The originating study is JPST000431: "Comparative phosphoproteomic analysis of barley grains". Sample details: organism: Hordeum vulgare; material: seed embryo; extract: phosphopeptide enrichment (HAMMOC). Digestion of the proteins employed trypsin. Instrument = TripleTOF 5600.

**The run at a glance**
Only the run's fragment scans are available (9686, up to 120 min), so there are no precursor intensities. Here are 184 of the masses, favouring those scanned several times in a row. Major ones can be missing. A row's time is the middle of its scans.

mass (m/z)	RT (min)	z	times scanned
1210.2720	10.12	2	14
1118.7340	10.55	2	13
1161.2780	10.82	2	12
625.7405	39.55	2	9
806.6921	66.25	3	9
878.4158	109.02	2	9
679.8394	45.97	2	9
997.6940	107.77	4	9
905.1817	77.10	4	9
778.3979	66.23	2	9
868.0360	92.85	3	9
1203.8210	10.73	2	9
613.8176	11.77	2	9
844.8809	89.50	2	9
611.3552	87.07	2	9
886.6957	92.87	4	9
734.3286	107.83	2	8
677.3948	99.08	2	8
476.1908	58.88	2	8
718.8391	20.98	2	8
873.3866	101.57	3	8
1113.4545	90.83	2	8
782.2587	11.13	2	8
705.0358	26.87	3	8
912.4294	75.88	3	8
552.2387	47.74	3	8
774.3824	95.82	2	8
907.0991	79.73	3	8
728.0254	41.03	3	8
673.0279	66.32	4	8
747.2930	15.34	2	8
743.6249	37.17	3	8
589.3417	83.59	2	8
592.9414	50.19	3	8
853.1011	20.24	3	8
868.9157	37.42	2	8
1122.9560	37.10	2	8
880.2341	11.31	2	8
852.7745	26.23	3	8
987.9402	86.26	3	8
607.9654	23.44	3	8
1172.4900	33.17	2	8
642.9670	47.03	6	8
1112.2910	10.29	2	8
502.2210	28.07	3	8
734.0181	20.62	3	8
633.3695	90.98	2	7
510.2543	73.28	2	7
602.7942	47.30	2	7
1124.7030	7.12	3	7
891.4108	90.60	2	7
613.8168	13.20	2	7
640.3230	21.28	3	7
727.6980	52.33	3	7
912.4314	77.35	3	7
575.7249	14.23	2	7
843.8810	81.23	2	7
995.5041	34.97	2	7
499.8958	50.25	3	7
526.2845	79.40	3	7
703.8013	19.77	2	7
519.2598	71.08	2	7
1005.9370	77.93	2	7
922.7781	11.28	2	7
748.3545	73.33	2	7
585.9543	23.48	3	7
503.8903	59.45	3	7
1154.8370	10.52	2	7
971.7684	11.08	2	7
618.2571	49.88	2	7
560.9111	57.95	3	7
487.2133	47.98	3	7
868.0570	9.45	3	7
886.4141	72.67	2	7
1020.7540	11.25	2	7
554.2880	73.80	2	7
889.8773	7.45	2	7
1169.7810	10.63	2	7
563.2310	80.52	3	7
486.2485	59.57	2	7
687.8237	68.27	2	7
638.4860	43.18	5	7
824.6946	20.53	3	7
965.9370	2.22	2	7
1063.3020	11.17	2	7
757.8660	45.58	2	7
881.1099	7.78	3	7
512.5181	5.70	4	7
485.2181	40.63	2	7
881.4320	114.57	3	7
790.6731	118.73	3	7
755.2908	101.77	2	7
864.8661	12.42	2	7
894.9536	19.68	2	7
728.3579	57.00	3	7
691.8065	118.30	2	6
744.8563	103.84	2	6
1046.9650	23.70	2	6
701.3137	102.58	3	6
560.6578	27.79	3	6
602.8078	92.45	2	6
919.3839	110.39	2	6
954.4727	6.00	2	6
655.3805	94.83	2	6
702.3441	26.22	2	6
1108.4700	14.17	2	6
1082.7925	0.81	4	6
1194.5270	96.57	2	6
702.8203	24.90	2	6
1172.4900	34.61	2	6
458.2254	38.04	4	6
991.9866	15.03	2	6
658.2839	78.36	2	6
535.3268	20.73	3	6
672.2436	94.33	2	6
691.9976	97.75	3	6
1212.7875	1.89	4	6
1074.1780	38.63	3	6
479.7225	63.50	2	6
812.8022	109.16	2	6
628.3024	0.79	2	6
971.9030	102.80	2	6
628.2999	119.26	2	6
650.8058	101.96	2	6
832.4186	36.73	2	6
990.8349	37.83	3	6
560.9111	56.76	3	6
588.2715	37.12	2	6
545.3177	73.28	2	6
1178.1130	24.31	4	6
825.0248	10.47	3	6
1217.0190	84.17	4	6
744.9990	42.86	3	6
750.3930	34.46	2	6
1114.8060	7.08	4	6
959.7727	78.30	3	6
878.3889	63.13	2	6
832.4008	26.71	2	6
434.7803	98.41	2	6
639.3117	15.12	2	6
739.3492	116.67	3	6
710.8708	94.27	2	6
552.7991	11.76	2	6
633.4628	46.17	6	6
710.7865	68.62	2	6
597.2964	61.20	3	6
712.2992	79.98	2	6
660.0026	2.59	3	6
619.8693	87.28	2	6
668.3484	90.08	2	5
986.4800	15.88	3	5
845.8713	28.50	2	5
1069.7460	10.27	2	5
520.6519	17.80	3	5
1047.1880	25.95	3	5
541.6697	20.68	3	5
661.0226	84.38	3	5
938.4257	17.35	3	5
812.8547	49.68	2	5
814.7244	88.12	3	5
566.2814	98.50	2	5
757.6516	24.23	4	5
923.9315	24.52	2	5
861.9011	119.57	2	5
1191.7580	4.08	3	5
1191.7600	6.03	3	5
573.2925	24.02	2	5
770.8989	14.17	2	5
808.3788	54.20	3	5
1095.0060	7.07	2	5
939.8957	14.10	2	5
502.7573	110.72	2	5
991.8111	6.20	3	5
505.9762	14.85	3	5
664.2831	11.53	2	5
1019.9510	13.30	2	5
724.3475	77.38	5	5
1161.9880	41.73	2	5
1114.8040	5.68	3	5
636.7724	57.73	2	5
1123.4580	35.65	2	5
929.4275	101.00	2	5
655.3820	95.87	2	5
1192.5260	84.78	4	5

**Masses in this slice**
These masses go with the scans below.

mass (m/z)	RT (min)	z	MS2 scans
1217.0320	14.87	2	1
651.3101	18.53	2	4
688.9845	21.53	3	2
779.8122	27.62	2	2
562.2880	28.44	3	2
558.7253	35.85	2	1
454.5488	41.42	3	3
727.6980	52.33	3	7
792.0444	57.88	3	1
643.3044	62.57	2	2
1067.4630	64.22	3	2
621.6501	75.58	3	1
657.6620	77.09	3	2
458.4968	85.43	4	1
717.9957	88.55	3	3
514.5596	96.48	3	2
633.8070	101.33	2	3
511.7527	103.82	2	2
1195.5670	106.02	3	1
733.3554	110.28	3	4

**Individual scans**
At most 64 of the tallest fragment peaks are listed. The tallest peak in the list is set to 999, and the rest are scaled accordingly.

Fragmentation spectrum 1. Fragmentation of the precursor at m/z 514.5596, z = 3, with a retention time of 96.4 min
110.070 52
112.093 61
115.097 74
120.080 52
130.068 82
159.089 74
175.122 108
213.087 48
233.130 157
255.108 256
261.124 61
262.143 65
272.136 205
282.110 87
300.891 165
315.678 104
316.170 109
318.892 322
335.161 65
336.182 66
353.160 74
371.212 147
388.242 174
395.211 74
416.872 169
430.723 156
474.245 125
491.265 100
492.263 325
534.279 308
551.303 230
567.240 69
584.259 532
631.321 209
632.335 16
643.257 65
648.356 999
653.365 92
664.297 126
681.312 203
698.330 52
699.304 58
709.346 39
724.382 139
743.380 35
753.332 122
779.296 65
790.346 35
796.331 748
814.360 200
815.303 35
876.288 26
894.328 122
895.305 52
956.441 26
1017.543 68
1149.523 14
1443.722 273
Peaks accounted for:
m/z 159.089: immonium W
m/z 175.122: y(1)
m/z 213.087: int. PD
m/z 233.130: int. PY-28
m/z 255.108: b(2)-17
m/z 261.124: int. PY
m/z 272.136: b(2)
m/z 316.170: y(5)-17(2+)
m/z 371.212: y(3)-17
m/z 388.242: y(3)
m/z 430.723: y(7)(2+)
m/z 474.245: int. PYGR
m/z 534.279: y(4)-17
m/z 551.303: y(4)
m/z 584.259: b(5)-98
m/z 631.321: y(5)-17
m/z 648.356: y(5)
m/z 681.312: b(6)-98
m/z 779.296: b(6)
m/z 796.331: b(7)-98
m/z 876.288: b(7)-18
m/z 894.328: b(7)
Proposed peptide: DRWGS(ph)PDPYGRR
P(correct): 0.99

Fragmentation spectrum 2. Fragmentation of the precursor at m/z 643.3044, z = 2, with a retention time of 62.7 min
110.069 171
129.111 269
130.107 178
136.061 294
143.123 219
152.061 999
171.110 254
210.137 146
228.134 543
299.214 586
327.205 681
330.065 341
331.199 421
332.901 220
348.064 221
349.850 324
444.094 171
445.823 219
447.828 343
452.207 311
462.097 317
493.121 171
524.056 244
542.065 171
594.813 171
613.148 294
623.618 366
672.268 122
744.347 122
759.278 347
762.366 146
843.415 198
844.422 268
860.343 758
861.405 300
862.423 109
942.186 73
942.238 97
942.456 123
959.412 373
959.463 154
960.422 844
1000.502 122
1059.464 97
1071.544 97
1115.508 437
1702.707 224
Peaks accounted for:
m/z 171.110: b(2)
m/z 228.134: b(3)
m/z 327.205: b(4)
m/z 331.199: y(3)
m/z 672.268: y(6)
m/z 759.278: y(7)
m/z 762.366: y(8)-98
m/z 860.343: y(8)
m/z 959.412: y(9)
m/z 1115.508: y(11)
Proposed peptide: VAGVVTSSSS(ph)PSK
P(correct): 0.60
Runners-up: VAGVVTSS(ph)SSPSK, probability 0.20; VAGVVTSSS(ph)SPSK, probability 0.10
Too few site-determining ions to place the modification firmly.

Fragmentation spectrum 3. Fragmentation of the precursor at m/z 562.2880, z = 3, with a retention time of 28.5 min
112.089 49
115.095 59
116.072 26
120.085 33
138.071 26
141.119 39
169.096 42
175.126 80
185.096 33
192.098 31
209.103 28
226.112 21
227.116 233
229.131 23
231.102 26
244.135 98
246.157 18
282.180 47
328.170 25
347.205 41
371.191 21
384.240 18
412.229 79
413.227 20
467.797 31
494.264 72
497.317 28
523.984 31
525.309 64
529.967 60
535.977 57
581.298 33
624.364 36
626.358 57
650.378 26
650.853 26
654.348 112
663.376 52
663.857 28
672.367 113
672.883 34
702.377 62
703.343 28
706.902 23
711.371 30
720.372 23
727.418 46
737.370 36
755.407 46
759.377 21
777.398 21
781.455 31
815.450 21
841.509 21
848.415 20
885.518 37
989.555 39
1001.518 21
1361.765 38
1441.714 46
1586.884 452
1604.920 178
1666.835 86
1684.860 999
Peaks accounted for:
m/z 227.116: b(2)-17
m/z 229.131: y(2)-17
m/z 244.135: b(2)
m/z 246.157: y(2)
m/z 347.205: y(3)
m/z 412.229: b(4)
m/z 494.264: y(4)
m/z 497.317: a(5)
m/z 525.309: b(5)
m/z 581.298: y(5)
m/z 626.358: a(6)
m/z 654.348: b(6)
m/z 672.367: y(12)-98(2+)
m/z 720.372: y(6)-17
m/z 1441.714: y(12)
Proposed peptide: SRPALET(ph)IRSFTAR
P(correct): 0.90
Runners-up: SRPALETIRS(ph)FTAR, probability 0.05
Too few site-determining ions to place the modification firmly.

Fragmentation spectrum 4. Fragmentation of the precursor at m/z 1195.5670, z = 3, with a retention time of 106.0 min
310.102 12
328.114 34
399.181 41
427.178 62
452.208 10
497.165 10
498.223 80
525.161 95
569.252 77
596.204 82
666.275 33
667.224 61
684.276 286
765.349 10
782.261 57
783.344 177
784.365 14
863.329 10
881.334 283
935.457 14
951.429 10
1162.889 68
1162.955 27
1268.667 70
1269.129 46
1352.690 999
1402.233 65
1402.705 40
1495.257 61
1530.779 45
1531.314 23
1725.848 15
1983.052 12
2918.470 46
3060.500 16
Peaks accounted for:
m/z 328.114: b(3)-98
m/z 427.178: b(4)-98
m/z 497.165: a(4)
m/z 498.223: b(5)-98
m/z 525.161: b(4)
m/z 569.252: b(6)-98
m/z 596.204: b(5)
m/z 667.224: b(6)
m/z 684.276: b(7)-98
m/z 782.261: b(7)
m/z 783.344: b(8)-98
m/z 863.329: b(8)-18
m/z 881.334: b(8)
m/z 951.429: b(10)-98
m/z 1268.667: y(26)(2+)
m/z 1352.690: y(28)(2+)
m/z 1402.233: y(29)(2+)
m/z 1495.257: y(31)(2+)
m/z 1530.779: y(32)(2+)
m/z 2918.470: y(30)
m/z 3060.500: y(32)
Proposed peptide: (ac)-S(ph)TDVAADVPAPEVEVAADPVVETTAEAAAGDAKPAK
P(correct): 0.30
Runners-up: (ac)-ST(ph)DVAADVPAPEVEVAADPVVETTAEAAAGDAKPAK, probability 0.25
Too few site-determining ions to place the modification firmly.

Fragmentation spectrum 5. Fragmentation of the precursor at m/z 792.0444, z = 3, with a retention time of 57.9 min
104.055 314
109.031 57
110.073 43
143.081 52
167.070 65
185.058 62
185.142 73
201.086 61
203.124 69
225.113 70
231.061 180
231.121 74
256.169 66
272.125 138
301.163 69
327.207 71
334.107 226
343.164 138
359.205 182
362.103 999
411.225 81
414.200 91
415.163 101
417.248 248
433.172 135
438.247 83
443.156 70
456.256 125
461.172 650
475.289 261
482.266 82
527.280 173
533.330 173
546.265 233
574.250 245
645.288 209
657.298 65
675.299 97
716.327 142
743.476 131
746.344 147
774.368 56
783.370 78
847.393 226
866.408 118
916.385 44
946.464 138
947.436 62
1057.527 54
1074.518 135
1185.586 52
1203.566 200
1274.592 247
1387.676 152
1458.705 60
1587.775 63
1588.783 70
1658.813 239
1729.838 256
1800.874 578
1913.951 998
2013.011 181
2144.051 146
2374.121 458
Peaks accounted for:
m/z 104.055: immonium M
m/z 110.073: immonium H
m/z 143.081: int. AA
m/z 201.086: int. AE
m/z 231.061: b(2)
m/z 272.125: int. AAE
m/z 334.107: a(3)
m/z 362.103: b(3)
m/z 433.172: a(4)
m/z 443.156: b(4)-18
m/z 461.172: b(4)
m/z 546.265: y(4)
m/z 574.250: b(5)
m/z 645.288: b(6)
m/z 657.298: y(5)-18
m/z 675.299: y(5)
m/z 716.327: b(7)
m/z 746.344: y(6)
m/z 847.393: y(7)
m/z 946.464: y(8)
m/z 1074.518: y(9)
m/z 1203.566: y(10)
m/z 1274.592: y(11)
m/z 1387.676: y(12)
m/z 1458.705: y(13)
m/z 1587.775: y(14)
m/z 1588.783: y(14) M+1
m/z 1658.813: y(15)
m/z 1729.838: y(16)
m/z 1800.874: y(17)
m/z 1913.951: y(18)
m/z 2013.011: y(19)
m/z 2144.051: y(20)
m/z 2374.121: precursor
Proposed peptide: DDMVLAAAEALAEQVTAEHFDK
P(correct): 0.99

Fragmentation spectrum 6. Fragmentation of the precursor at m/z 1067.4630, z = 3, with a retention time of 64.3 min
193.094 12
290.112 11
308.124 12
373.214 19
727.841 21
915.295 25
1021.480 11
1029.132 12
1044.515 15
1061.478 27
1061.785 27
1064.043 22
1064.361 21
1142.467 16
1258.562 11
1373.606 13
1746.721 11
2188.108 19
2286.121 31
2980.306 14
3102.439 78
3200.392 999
Peaks accounted for:
m/z 193.094: a(2)
m/z 290.112: b(3)-18
m/z 308.124: b(3)
m/z 373.214: y(3)
m/z 727.841: y(13)(2+)
m/z 915.295: b(8)
m/z 1021.480: y(19)(2+)
m/z 1044.515: y(10)-98
m/z 1061.478: precursor-18(3+)
m/z 1061.785: precursor-17(3+)
m/z 1142.467: y(10)
m/z 1258.562: y(23)(2+)
m/z 1373.606: y(25)(2+)
m/z 1746.721: b(16)
m/z 2188.108: y(21)-98
m/z 2286.121: y(21)
m/z 2980.306: y(27)
Proposed peptide: GYSFDDDDPFGTGPFKPSKPSTETSS(ph)PTR
P(correct): 0.55
Runners-up: GYSFDDDDPFGTGPFKPSKPSTETS(ph)SPTR, probability 0.15; GYSFDDDDPFGTGPFKPSKPS(ph)TETSSPTR, probability 0.10; GYSFDDDDPFGTGPFKPSKPSTET(ph)SSPTR, probability 0.05
Too few site-determining ions to place the modification firmly.

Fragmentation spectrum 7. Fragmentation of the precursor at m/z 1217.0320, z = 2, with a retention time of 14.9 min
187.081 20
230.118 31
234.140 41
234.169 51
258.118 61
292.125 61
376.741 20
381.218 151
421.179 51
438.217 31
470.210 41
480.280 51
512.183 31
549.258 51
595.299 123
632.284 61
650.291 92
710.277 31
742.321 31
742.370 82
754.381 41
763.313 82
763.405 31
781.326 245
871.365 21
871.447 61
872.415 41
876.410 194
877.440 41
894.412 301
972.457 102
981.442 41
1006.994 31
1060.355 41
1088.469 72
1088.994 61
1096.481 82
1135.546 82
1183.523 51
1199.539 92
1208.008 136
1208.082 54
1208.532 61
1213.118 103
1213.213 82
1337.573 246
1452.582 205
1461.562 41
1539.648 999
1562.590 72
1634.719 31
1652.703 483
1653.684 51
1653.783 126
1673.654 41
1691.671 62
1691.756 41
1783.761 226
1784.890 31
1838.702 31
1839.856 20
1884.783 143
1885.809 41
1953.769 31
Peaks accounted for:
m/z 234.140: y(2)
m/z 258.118: b(2)
m/z 292.125: int. YQ
m/z 381.218: y(3)
m/z 421.179: b(3)
m/z 480.280: y(4)
m/z 595.299: y(5)
m/z 632.284: b(5)-18
m/z 650.291: b(5)
m/z 742.370: y(6)
m/z 763.313: b(6)-18
m/z 781.326: b(6)
m/z 876.410: b(7)-18
m/z 894.412: b(7)
m/z 972.457: y(8)
m/z 981.442: b(8)
m/z 1088.469: y(18)(2+)
m/z 1096.481: b(9)
m/z 1135.546: y(9)
m/z 1183.523: b(10)
m/z 1208.008: precursor-18(2+)
m/z 1208.532: precursor-17(2+)
m/z 1337.573: y(11)
m/z 1452.582: y(12)
m/z 1461.562: b(12)
m/z 1539.648: y(13)
m/z 1634.719: y(14)-18
m/z 1652.703: y(14)
m/z 1673.654: b(14)-18
m/z 1691.671: b(14)
m/z 1783.761: y(15)
m/z 1884.783: y(16)
m/z 1953.769: b(16)
Proposed peptide: AWYQTMISDSDYTEFDVFSK
P(correct): 0.99

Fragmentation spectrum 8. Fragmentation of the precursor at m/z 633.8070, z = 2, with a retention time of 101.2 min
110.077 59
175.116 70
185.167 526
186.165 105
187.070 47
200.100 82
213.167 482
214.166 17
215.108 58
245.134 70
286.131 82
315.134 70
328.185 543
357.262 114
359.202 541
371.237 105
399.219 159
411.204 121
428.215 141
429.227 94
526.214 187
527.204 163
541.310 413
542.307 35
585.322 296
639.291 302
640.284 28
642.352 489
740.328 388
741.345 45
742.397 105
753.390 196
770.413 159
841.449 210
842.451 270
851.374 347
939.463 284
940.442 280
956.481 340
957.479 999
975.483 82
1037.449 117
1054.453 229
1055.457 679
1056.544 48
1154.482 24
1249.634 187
Peaks accounted for:
m/z 175.116: y(1)
m/z 185.167: a(2)
m/z 187.070: int. DA
m/z 200.100: int. AQ
m/z 328.185: b(3)
m/z 359.202: y(3)
m/z 399.219: b(4)
m/z 428.215: y(4)-98
m/z 541.310: y(5)-98
m/z 639.291: y(5)
m/z 642.352: y(6)-98
m/z 740.328: y(6)
m/z 770.413: y(7)-98
m/z 841.449: y(8)-98
m/z 851.374: y(7)-17
m/z 956.481: y(9)-98
m/z 1054.453: y(9)
Proposed peptide: LVDAQTLS(ph)PSR
P(correct): 0.99

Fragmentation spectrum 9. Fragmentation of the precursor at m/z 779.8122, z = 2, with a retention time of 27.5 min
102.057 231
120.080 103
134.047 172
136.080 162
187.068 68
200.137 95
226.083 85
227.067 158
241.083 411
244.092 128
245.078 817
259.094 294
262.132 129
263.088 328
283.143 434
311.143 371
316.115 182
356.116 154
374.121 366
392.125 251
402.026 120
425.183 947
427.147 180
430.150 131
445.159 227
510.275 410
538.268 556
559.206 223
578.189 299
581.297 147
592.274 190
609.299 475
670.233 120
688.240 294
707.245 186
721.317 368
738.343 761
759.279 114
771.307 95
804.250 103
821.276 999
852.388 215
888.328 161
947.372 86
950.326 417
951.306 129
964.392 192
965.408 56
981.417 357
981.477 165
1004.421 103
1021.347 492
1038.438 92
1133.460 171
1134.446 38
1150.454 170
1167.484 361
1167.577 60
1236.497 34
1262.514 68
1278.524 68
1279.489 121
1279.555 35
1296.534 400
Peaks accounted for:
m/z 120.080: immonium F
m/z 134.047: y(1)
m/z 226.083: int. EN-18
m/z 241.083: int. EE-18
m/z 244.092: int. EN
m/z 245.078: y(2)-18
m/z 259.094: int. EE
m/z 263.088: y(2)
m/z 283.143: a(2)
m/z 311.143: b(2)
m/z 316.115: int. EGE
m/z 374.121: y(3)-18
m/z 392.125: y(3)
m/z 425.183: b(3)
m/z 538.268: b(4)
m/z 578.189: y(5)
m/z 592.274: b(5)-17
m/z 609.299: b(5)
m/z 707.245: y(6)
m/z 721.317: b(6)-17
m/z 738.343: b(6)
m/z 771.307: precursor-17(2+)
m/z 804.250: y(7)-17
m/z 821.276: y(7)
m/z 852.388: b(7)
m/z 950.326: y(8)
m/z 964.392: b(8)-17
m/z 981.417: b(8)
m/z 1021.347: y(9)
m/z 1038.438: b(9)
m/z 1134.446: y(10)
m/z 1150.454: b(10)-17
m/z 1167.484: b(10)
m/z 1278.524: b(11)-18
m/z 1279.489: b(11)-17
m/z 1296.534: b(11)
Proposed peptide: YFNIAENEGEEED
P(correct): 0.99

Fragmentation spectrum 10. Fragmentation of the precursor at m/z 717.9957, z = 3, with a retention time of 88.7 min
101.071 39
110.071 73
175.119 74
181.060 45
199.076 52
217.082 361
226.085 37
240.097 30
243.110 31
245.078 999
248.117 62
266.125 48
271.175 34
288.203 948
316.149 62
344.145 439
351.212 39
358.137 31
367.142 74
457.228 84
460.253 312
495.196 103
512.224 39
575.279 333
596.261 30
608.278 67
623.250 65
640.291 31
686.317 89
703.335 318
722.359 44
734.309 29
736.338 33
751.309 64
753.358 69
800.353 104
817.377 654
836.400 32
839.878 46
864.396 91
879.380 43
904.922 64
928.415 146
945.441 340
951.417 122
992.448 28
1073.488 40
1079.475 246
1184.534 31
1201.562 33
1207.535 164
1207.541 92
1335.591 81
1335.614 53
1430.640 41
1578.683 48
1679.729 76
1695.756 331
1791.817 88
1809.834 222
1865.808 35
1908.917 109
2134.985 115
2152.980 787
Peaks accounted for: none made
Proposed peptide: no peptide assigned

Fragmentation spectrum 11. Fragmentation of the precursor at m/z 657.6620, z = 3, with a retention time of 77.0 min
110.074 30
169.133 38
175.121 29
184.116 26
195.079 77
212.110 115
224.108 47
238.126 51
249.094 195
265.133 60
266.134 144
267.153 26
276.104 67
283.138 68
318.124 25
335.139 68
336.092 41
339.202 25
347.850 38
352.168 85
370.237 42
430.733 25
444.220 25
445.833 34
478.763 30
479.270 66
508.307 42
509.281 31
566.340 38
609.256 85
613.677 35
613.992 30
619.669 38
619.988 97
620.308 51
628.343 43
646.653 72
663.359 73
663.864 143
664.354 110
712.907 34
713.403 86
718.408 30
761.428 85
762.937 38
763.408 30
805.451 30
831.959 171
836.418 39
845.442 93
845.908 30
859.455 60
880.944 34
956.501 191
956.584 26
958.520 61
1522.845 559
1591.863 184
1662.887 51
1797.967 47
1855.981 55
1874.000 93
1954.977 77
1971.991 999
Peaks accounted for:
m/z 110.074: immonium H
m/z 175.121: y(1)
m/z 195.079: b(2)-17
m/z 265.133: b(3)-18
m/z 283.138: b(3)
m/z 352.168: b(4)-98
m/z 478.763: y(8)(2+)
m/z 663.359: y(12)(2+)
m/z 712.907: y(13)(2+)
m/z 761.428: y(14)(2+)
m/z 836.418: y(15)-17(2+)
m/z 859.455: y(7)
m/z 956.501: y(8)
Proposed peptide: NPAS(ph)PVAAARPPPHQQPR
P(correct): 0.90

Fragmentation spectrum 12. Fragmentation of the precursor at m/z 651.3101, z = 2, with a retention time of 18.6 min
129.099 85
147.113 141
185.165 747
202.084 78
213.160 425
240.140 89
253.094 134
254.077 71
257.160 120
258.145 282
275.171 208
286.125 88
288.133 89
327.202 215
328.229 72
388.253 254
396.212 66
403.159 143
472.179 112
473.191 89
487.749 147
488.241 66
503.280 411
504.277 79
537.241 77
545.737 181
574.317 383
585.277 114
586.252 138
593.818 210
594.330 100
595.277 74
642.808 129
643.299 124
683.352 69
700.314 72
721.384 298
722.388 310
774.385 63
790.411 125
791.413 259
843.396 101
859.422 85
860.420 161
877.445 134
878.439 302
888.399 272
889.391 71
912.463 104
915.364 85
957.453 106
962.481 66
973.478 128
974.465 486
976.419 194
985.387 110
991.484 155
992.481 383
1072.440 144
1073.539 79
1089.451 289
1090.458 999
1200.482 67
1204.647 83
Peaks accounted for:
m/z 147.113: y(1)
m/z 185.165: a(2)
m/z 202.084: int. NS
m/z 213.160: b(2)
m/z 257.160: y(2)-18
m/z 258.145: y(2)-17
m/z 275.171: y(2)
m/z 327.202: b(3)
m/z 388.253: y(3)
m/z 503.280: y(4)
m/z 574.317: y(5)
m/z 586.252: y(10)-17(2+)
m/z 642.808: precursor-17(2+)
m/z 721.384: y(6)
m/z 790.411: y(7)-98
m/z 877.445: y(8)-98
m/z 888.399: y(7)
m/z 991.484: y(9)-98
m/z 1072.440: y(9)-17
m/z 1089.451: y(9)
Proposed peptide: LVNSS(ph)FADLQK
P(correct): 0.90

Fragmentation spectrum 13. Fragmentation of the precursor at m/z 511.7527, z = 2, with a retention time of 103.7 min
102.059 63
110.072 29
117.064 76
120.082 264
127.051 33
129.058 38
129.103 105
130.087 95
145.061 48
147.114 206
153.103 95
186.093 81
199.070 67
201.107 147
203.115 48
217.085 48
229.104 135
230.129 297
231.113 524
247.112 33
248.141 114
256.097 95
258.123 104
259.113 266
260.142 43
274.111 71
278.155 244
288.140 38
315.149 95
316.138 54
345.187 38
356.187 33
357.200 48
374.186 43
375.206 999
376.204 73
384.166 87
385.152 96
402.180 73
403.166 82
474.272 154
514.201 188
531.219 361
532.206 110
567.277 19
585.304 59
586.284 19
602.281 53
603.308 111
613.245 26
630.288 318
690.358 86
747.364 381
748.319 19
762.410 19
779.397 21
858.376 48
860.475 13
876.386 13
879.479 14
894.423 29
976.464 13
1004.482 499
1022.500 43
Peaks accounted for:
m/z 117.064: int. GS-28
m/z 120.082: immonium F
m/z 129.103: y(1)-18
m/z 130.087: y(1)-17
m/z 145.061: int. GS
m/z 147.114: y(1)
m/z 248.141: a(2)
m/z 258.123: b(2)-18
m/z 260.142: y(2)-18
m/z 278.155: y(2)
m/z 315.149: b(3)-18
m/z 374.186: y(7)(2+)
m/z 375.206: y(3)
m/z 402.180: b(4)-18
m/z 403.166: b(4)-17
m/z 474.272: y(4)
m/z 531.219: b(5)-18
m/z 532.206: b(5)-17
m/z 585.304: y(5)-18
m/z 586.284: y(5)-17
m/z 603.308: y(5)
m/z 630.288: b(6)-18
m/z 690.358: y(6)
m/z 747.364: y(7)
m/z 858.376: b(8)-18
m/z 876.386: b(8)
m/z 894.423: y(8)
Proposed peptide: QFGSEVPMK
P(correct): 0.99

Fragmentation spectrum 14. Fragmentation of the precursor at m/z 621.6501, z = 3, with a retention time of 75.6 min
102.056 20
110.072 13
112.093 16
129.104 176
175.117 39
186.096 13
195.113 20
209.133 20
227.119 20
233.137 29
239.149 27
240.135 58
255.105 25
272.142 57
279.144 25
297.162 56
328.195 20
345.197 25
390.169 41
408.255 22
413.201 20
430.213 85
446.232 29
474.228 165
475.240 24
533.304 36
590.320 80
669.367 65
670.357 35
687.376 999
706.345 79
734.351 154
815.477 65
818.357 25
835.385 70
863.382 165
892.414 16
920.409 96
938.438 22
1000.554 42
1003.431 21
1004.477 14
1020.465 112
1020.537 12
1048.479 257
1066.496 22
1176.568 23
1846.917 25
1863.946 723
Peaks accounted for:
m/z 102.056: immonium E
m/z 175.117: y(1)
m/z 255.105: b(2)-17
m/z 328.195: y(3)-17
m/z 446.232: a(4)
m/z 474.228: b(4)
m/z 533.304: y(5)
m/z 590.320: y(6)
m/z 669.367: y(7)-18
m/z 670.357: y(7)-17
m/z 687.376: y(7)
m/z 734.351: b(6)
m/z 815.477: y(8)
m/z 863.382: b(7)
m/z 892.414: a(8)
m/z 920.409: b(8)
m/z 1000.554: y(10)
m/z 1048.479: b(9)
m/z 1176.568: b(10)
Proposed peptide: RDTTPYEGQKPGTSGLR
P(correct): 0.99

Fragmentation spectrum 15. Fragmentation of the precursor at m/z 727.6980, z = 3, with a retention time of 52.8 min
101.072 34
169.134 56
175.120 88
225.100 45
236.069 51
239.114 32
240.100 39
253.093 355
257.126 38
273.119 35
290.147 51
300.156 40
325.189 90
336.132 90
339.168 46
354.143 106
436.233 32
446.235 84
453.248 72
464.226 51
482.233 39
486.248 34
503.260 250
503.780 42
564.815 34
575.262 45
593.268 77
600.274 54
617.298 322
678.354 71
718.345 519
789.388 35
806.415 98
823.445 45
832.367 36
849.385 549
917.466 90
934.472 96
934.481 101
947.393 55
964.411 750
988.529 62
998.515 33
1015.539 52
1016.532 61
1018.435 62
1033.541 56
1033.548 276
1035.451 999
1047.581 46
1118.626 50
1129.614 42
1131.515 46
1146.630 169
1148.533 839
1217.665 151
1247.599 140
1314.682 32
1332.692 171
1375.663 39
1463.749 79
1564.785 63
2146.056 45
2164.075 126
Peaks accounted for:
m/z 101.072: immonium Q
m/z 175.120: y(1)
m/z 225.100: a(2)
m/z 239.114: int. HT
m/z 253.093: b(2)
m/z 257.126: int. QQ
m/z 273.119: y(2)-17
m/z 290.147: y(2)
m/z 300.156: int. LAD
m/z 325.189: int. PVQ
m/z 336.132: b(3)-18
m/z 354.143: b(3)
m/z 446.235: y(4)
m/z 453.248: int. PVQQ
m/z 464.226: b(4)-18
m/z 482.233: b(4)
m/z 503.260: y(5)
m/z 564.815: b(10)-18(2+)
m/z 600.274: y(6)-17
m/z 617.298: y(6)
m/z 678.354: b(6)
m/z 718.345: y(7)
m/z 789.388: b(7)-17
m/z 806.415: b(7)
m/z 832.367: y(8)-17
m/z 849.385: y(8)
m/z 917.466: b(8)-17
m/z 934.472: b(8)
m/z 947.393: y(9)-17
m/z 964.411: y(9)
m/z 1015.539: b(9)-18
m/z 1016.532: b(9)-17
m/z 1018.435: y(10)-17
m/z 1033.541: b(9)
m/z 1035.451: y(10)
m/z 1118.626: a(10)
m/z 1129.614: b(10)-17
m/z 1131.515: y(11)-17
m/z 1146.630: b(10)
m/z 1148.533: y(11)
m/z 1217.665: b(11)
m/z 1247.599: y(12)
m/z 1314.682: b(12)-18
m/z 1332.692: b(12)
m/z 1375.663: y(13)
m/z 1463.749: b(13)
m/z 1564.785: b(14)
Proposed peptide: DHTKPVQQVLADMTNGGVDR
P(correct): 0.99

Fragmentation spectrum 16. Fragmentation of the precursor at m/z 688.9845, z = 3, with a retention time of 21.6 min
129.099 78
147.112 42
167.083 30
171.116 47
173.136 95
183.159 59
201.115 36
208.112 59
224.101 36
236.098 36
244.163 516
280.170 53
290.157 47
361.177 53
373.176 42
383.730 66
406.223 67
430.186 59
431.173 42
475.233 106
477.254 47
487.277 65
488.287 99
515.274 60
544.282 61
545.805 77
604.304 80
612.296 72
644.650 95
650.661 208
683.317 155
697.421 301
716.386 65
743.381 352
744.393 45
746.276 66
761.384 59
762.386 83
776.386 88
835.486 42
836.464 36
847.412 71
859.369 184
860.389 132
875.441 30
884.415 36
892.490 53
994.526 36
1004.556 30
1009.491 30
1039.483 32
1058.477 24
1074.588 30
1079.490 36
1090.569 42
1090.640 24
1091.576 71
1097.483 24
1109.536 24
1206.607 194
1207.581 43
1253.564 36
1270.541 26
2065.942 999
Peaks accounted for:
m/z 147.112: y(1)
m/z 244.163: y(2)
m/z 383.730: y(8)-98(2+)
m/z 430.186: b(8)(2+)
m/z 487.277: y(5)
m/z 683.317: precursor-17(3+)
m/z 697.421: y(7)
m/z 746.276: b(7)
m/z 761.384: b(8)-98
m/z 859.369: b(8)
m/z 1109.536: y(11)
m/z 1270.541: b(13)-98
Proposed peptide: LSSS(ph)PHGIPTGSS(ph)PIGSVPK
P(correct): 0.40
Runners-up: LS(ph)SSPHGIPTGSS(ph)PIGSVPK, probability 0.15; LSS(ph)SPHGIPTGSS(ph)PIGSVPK, probability 0.15; LSSS(ph)PHGIPTGS(ph)SPIGSVPK, probability 0.05
Too few site-determining ions to place the modification firmly.

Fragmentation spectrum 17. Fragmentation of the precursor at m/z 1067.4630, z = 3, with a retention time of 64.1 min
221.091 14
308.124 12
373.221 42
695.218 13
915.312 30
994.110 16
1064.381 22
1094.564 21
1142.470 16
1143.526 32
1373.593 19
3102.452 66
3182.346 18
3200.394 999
Peaks accounted for:
m/z 221.091: b(2)
m/z 308.124: b(3)
m/z 373.221: y(3)
m/z 915.312: b(8)
m/z 1094.564: y(21)-98(2+)
m/z 1142.470: y(10)
m/z 1143.526: y(21)(2+)
m/z 1373.593: y(25)(2+)
Proposed peptide: GYSFDDDDPFGTGPFKPSKPSTETSS(ph)PTR
P(correct): 0.40
Runners-up: GYSFDDDDPFGTGPFKPSKPSTETS(ph)SPTR, probability 0.05; GYSFDDDDPFGTGPFKPSKPS(ph)TETSSPTR, probability 0.05
Too few site-determining ions to place the modification firmly.

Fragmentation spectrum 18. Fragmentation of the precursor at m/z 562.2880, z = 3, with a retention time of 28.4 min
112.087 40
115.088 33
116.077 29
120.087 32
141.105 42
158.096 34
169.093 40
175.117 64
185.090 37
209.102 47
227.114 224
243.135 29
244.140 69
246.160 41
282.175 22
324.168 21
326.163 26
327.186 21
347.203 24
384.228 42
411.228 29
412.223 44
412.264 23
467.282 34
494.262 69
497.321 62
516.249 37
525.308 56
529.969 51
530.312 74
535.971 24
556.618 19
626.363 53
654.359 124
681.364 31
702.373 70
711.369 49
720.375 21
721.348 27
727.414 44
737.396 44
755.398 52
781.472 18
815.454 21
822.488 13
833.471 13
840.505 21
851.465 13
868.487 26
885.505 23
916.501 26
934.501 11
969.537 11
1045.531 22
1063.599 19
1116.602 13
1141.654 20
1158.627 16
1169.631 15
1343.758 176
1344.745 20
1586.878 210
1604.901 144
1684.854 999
The same precursor as scan 3 and at about the same time. A modification may sit on another residue here, which would move the fragments between the two sites. Recurring here: that scan's b(2), b(4), b(5), b(6), y(2), y(3) and y(4).
Peaks accounted for:
m/z 112.087: immonium R-17
m/z 175.117: y(1)
m/z 227.114: b(2)-17
m/z 244.140: b(2)
m/z 246.160: y(2)
m/z 324.168: b(3)-17
m/z 347.203: y(3)
m/z 412.223: b(4)
m/z 494.262: y(4)
m/z 497.321: a(5)
m/z 516.249: y(8)(2+)
m/z 525.308: b(5)
m/z 556.618: precursor-17(3+)
m/z 626.363: a(6)
m/z 654.359: b(6)
m/z 721.348: y(12)(2+)
m/z 737.396: b(7)-18
m/z 755.398: b(7)
m/z 851.465: b(8)-17
m/z 868.487: b(8)
m/z 1343.758: y(12)-98
m/z 1684.854: precursor
Proposed peptide: SRPALETIRS(ph)FTAR
P(correct): 0.90
Runners-up: SRPALET(ph)IRSFTAR, probability 0.10
Too few site-determining ions to place the modification firmly.

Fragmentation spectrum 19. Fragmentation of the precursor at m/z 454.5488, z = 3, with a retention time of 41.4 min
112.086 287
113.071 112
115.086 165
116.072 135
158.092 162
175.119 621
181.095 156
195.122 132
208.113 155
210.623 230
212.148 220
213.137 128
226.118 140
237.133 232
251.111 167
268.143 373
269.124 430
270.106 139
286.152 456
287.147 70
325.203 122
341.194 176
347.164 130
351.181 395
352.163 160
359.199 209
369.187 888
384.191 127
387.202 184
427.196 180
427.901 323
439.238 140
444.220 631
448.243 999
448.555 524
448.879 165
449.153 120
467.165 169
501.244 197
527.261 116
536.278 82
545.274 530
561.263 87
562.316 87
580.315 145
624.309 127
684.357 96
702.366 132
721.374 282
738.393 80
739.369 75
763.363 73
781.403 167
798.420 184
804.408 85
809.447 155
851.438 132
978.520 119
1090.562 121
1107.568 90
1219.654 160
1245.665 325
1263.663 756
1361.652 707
Peaks accounted for:
m/z 112.086: immonium R-17
m/z 158.092: y(1)-17
m/z 175.119: y(1)
m/z 268.143: b(2)-18
m/z 269.124: b(2)-17
m/z 270.106: int. PGD
m/z 286.152: b(2)
m/z 347.164: y(3)
m/z 369.187: b(3)-98
m/z 427.196: y(4)-17
m/z 439.238: y(8)-18(2+)
m/z 444.220: y(4)
m/z 448.243: y(8)(2+)
m/z 448.879: precursor-17(3+)
m/z 449.153: b(3)-18
m/z 467.165: b(3)
m/z 527.261: y(5)-18
m/z 545.274: y(5)
m/z 624.309: int. PRTPGD
m/z 781.403: y(7)-17
m/z 798.420: y(7)
m/z 978.520: y(9)-98
Proposed peptide: ERT(ph)PPRTPGDR
P(correct): 0.99

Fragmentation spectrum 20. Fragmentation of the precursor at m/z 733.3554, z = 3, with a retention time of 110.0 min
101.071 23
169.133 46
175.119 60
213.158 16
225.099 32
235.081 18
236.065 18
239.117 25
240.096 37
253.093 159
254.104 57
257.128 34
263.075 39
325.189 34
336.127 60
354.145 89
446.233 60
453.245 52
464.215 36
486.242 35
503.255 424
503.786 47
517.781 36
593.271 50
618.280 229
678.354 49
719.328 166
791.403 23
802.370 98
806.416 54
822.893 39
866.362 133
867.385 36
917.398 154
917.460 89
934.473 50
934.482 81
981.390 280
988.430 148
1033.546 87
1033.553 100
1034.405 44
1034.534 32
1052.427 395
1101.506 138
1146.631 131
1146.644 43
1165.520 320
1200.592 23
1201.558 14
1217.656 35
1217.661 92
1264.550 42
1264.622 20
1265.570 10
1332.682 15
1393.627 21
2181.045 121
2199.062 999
Against scan 15, the neutral mass is about 16.97 Da heavier. Shared peaks include scan 15's b(8), b(9), b(10), b(11), b(12), y(1), y(4) and y(5). Moved by the same mass: that scan's y(8) to 866.362, y(9) to 981.390, y(10) to 1052.427, y(11) to 1165.520.
Peaks accounted for:
m/z 101.071: immonium Q
m/z 175.119: y(1)
m/z 213.158: int. VL
m/z 225.099: a(2)
m/z 235.081: b(2)-18
m/z 253.093: b(2)
m/z 325.189: int. PVQ
m/z 336.127: b(3)-18
m/z 354.145: b(3)
m/z 446.233: y(4)
m/z 453.245: int. PVQQ
m/z 503.255: y(5)
m/z 618.280: y(6)
m/z 678.354: b(6)
m/z 719.328: y(7)
m/z 802.370: y(8)-64
m/z 806.416: b(7)
m/z 866.362: y(8)
m/z 917.398: y(9)-64
m/z 917.460: b(8)-17
m/z 934.473: b(8)
m/z 981.390: y(9)
m/z 988.430: y(10)-64
m/z 1033.546: b(9)
m/z 1034.405: y(10)-18
m/z 1052.427: y(10)
m/z 1146.631: b(10)
m/z 1165.520: y(11)
m/z 1217.661: b(11)
m/z 1332.682: b(12)
Proposed peptide: DHTKPVQQVLADM(ox)TN(deam)GGVDR
P(correct): 0.99

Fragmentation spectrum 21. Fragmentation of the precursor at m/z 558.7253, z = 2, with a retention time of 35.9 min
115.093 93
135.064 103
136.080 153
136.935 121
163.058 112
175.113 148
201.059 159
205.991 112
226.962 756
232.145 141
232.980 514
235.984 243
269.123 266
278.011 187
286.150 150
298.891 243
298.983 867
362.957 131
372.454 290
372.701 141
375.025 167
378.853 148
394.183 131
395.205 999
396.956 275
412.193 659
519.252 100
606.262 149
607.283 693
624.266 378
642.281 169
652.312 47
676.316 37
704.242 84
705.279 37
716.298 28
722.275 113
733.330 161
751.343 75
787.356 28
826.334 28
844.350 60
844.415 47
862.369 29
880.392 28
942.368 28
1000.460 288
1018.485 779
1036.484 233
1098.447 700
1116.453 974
Peaks accounted for:
m/z 232.145: y(2)
m/z 269.123: b(2)-17
m/z 286.150: b(2)
m/z 395.205: y(3)
m/z 412.193: b(4)-98
m/z 607.283: y(5)
m/z 624.266: b(6)-98
m/z 676.316: y(6)-98
m/z 704.242: b(6)-18
m/z 733.330: y(7)-98
m/z 844.350: b(8)-98
m/z 1116.453: precursor
Proposed peptide: ERGS(ph)PDYGR
P(correct): 0.99

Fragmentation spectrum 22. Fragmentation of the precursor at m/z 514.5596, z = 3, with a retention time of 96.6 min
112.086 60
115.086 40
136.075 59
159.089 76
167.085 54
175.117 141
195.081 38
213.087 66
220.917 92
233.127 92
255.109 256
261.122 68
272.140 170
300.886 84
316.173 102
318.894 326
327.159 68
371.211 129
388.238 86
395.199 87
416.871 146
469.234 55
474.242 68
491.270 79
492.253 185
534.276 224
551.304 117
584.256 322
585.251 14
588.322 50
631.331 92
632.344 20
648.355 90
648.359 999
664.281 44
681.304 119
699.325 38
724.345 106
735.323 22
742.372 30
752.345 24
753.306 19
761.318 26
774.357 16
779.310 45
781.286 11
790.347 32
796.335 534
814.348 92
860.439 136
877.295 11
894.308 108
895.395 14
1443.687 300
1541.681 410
Same precursor as scan 1 and at about the same time. The peaks in common include that scan's b(2), b(7), y(1), y(3), y(4) and y(5).
Peaks accounted for:
m/z 112.086: immonium R-17
m/z 136.075: immonium Y
m/z 159.089: immonium W
m/z 175.117: y(1)
m/z 213.087: int. PD
m/z 233.127: int. PY-28
m/z 255.109: b(2)-17
m/z 261.122: int. PY
m/z 272.140: b(2)
m/z 316.173: y(5)-17(2+)
m/z 371.211: y(3)-17
m/z 388.238: y(3)
m/z 474.242: int. PYGR
m/z 534.276: y(4)-17
m/z 551.304: y(4)
m/z 584.256: b(5)-98
m/z 631.331: y(5)-17
m/z 648.359: y(5)
m/z 681.304: b(6)-98
m/z 796.335: b(7)-98
m/z 860.439: y(7)
m/z 877.295: b(7)-17
m/z 894.308: b(7)
Proposed peptide: DRWGS(ph)PDPYGRR
P(correct): 0.99

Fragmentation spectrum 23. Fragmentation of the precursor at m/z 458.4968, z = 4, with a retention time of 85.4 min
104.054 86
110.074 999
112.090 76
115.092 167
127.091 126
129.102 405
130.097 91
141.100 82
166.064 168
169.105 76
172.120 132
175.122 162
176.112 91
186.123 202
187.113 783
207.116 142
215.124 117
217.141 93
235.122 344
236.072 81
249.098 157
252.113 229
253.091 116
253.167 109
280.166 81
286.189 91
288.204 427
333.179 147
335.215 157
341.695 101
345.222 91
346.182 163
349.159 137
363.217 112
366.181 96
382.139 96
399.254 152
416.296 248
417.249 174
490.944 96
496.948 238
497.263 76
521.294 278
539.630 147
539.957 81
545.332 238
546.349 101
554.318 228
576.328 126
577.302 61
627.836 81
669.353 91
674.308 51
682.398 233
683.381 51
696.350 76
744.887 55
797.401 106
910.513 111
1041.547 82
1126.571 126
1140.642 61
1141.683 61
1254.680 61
Peaks accounted for:
m/z 104.054: immonium M
m/z 110.074: immonium H
m/z 129.102: y(1)-18
m/z 286.189: y(2)-17
m/z 346.182: b(6)(2+)
m/z 349.159: int. PHN
m/z 416.296: y(3)
m/z 539.630: y(13)(3+)
m/z 545.332: y(4)
m/z 577.302: b(5)
m/z 627.836: y(10)(2+)
m/z 682.398: y(5)
m/z 744.887: y(12)(2+)
m/z 910.513: y(7)
m/z 1041.547: y(8)
m/z 1254.680: y(10)
Proposed peptide: DVKPHNVMIDHELRK
P(correct): 0.99

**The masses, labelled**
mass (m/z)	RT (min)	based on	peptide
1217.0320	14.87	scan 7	AWYQTMISDSDYTEFDVFSK
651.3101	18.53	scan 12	LVNSS(ph)FADLQK
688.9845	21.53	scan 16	LSSS(ph)PHGIPTGSS(ph)PIGSVPK (only a guess)
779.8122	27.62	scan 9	YFNIAENEGEEED
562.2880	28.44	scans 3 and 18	SRPALET(ph)IRSFTAR (site uncertain)
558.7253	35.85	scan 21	ERGS(ph)PDYGR
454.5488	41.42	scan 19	ERT(ph)PPRTPGDR
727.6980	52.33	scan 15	DHTKPVQQVLADMTNGGVDR
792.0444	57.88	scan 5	DDMVLAAAEALAEQVTAEHFDK
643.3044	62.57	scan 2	VAGVVTSSSS(ph)PSK (site uncertain)
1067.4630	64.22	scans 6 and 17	GYSFDDDDPFGTGPFKPSKPSTETSS(ph)PTR (uncertain)
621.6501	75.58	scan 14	RDTTPYEGQKPGTSGLR
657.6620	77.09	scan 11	NPAS(ph)PVAAARPPPHQQPR
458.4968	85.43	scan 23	DVKPHNVMIDHELRK
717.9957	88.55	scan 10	unassigned
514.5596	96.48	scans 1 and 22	DRWGS(ph)PDPYGRR
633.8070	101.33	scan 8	LVDAQTLS(ph)PSR
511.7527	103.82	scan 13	QFGSEVPMK
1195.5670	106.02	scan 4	(ac)-S(ph)TDVAADVPAPEVEVAADPVVETTAEAAAGDAKPAK (only a guess)
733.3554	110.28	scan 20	DHTKPVQQVLADM(ox)TN(deam)GGVDR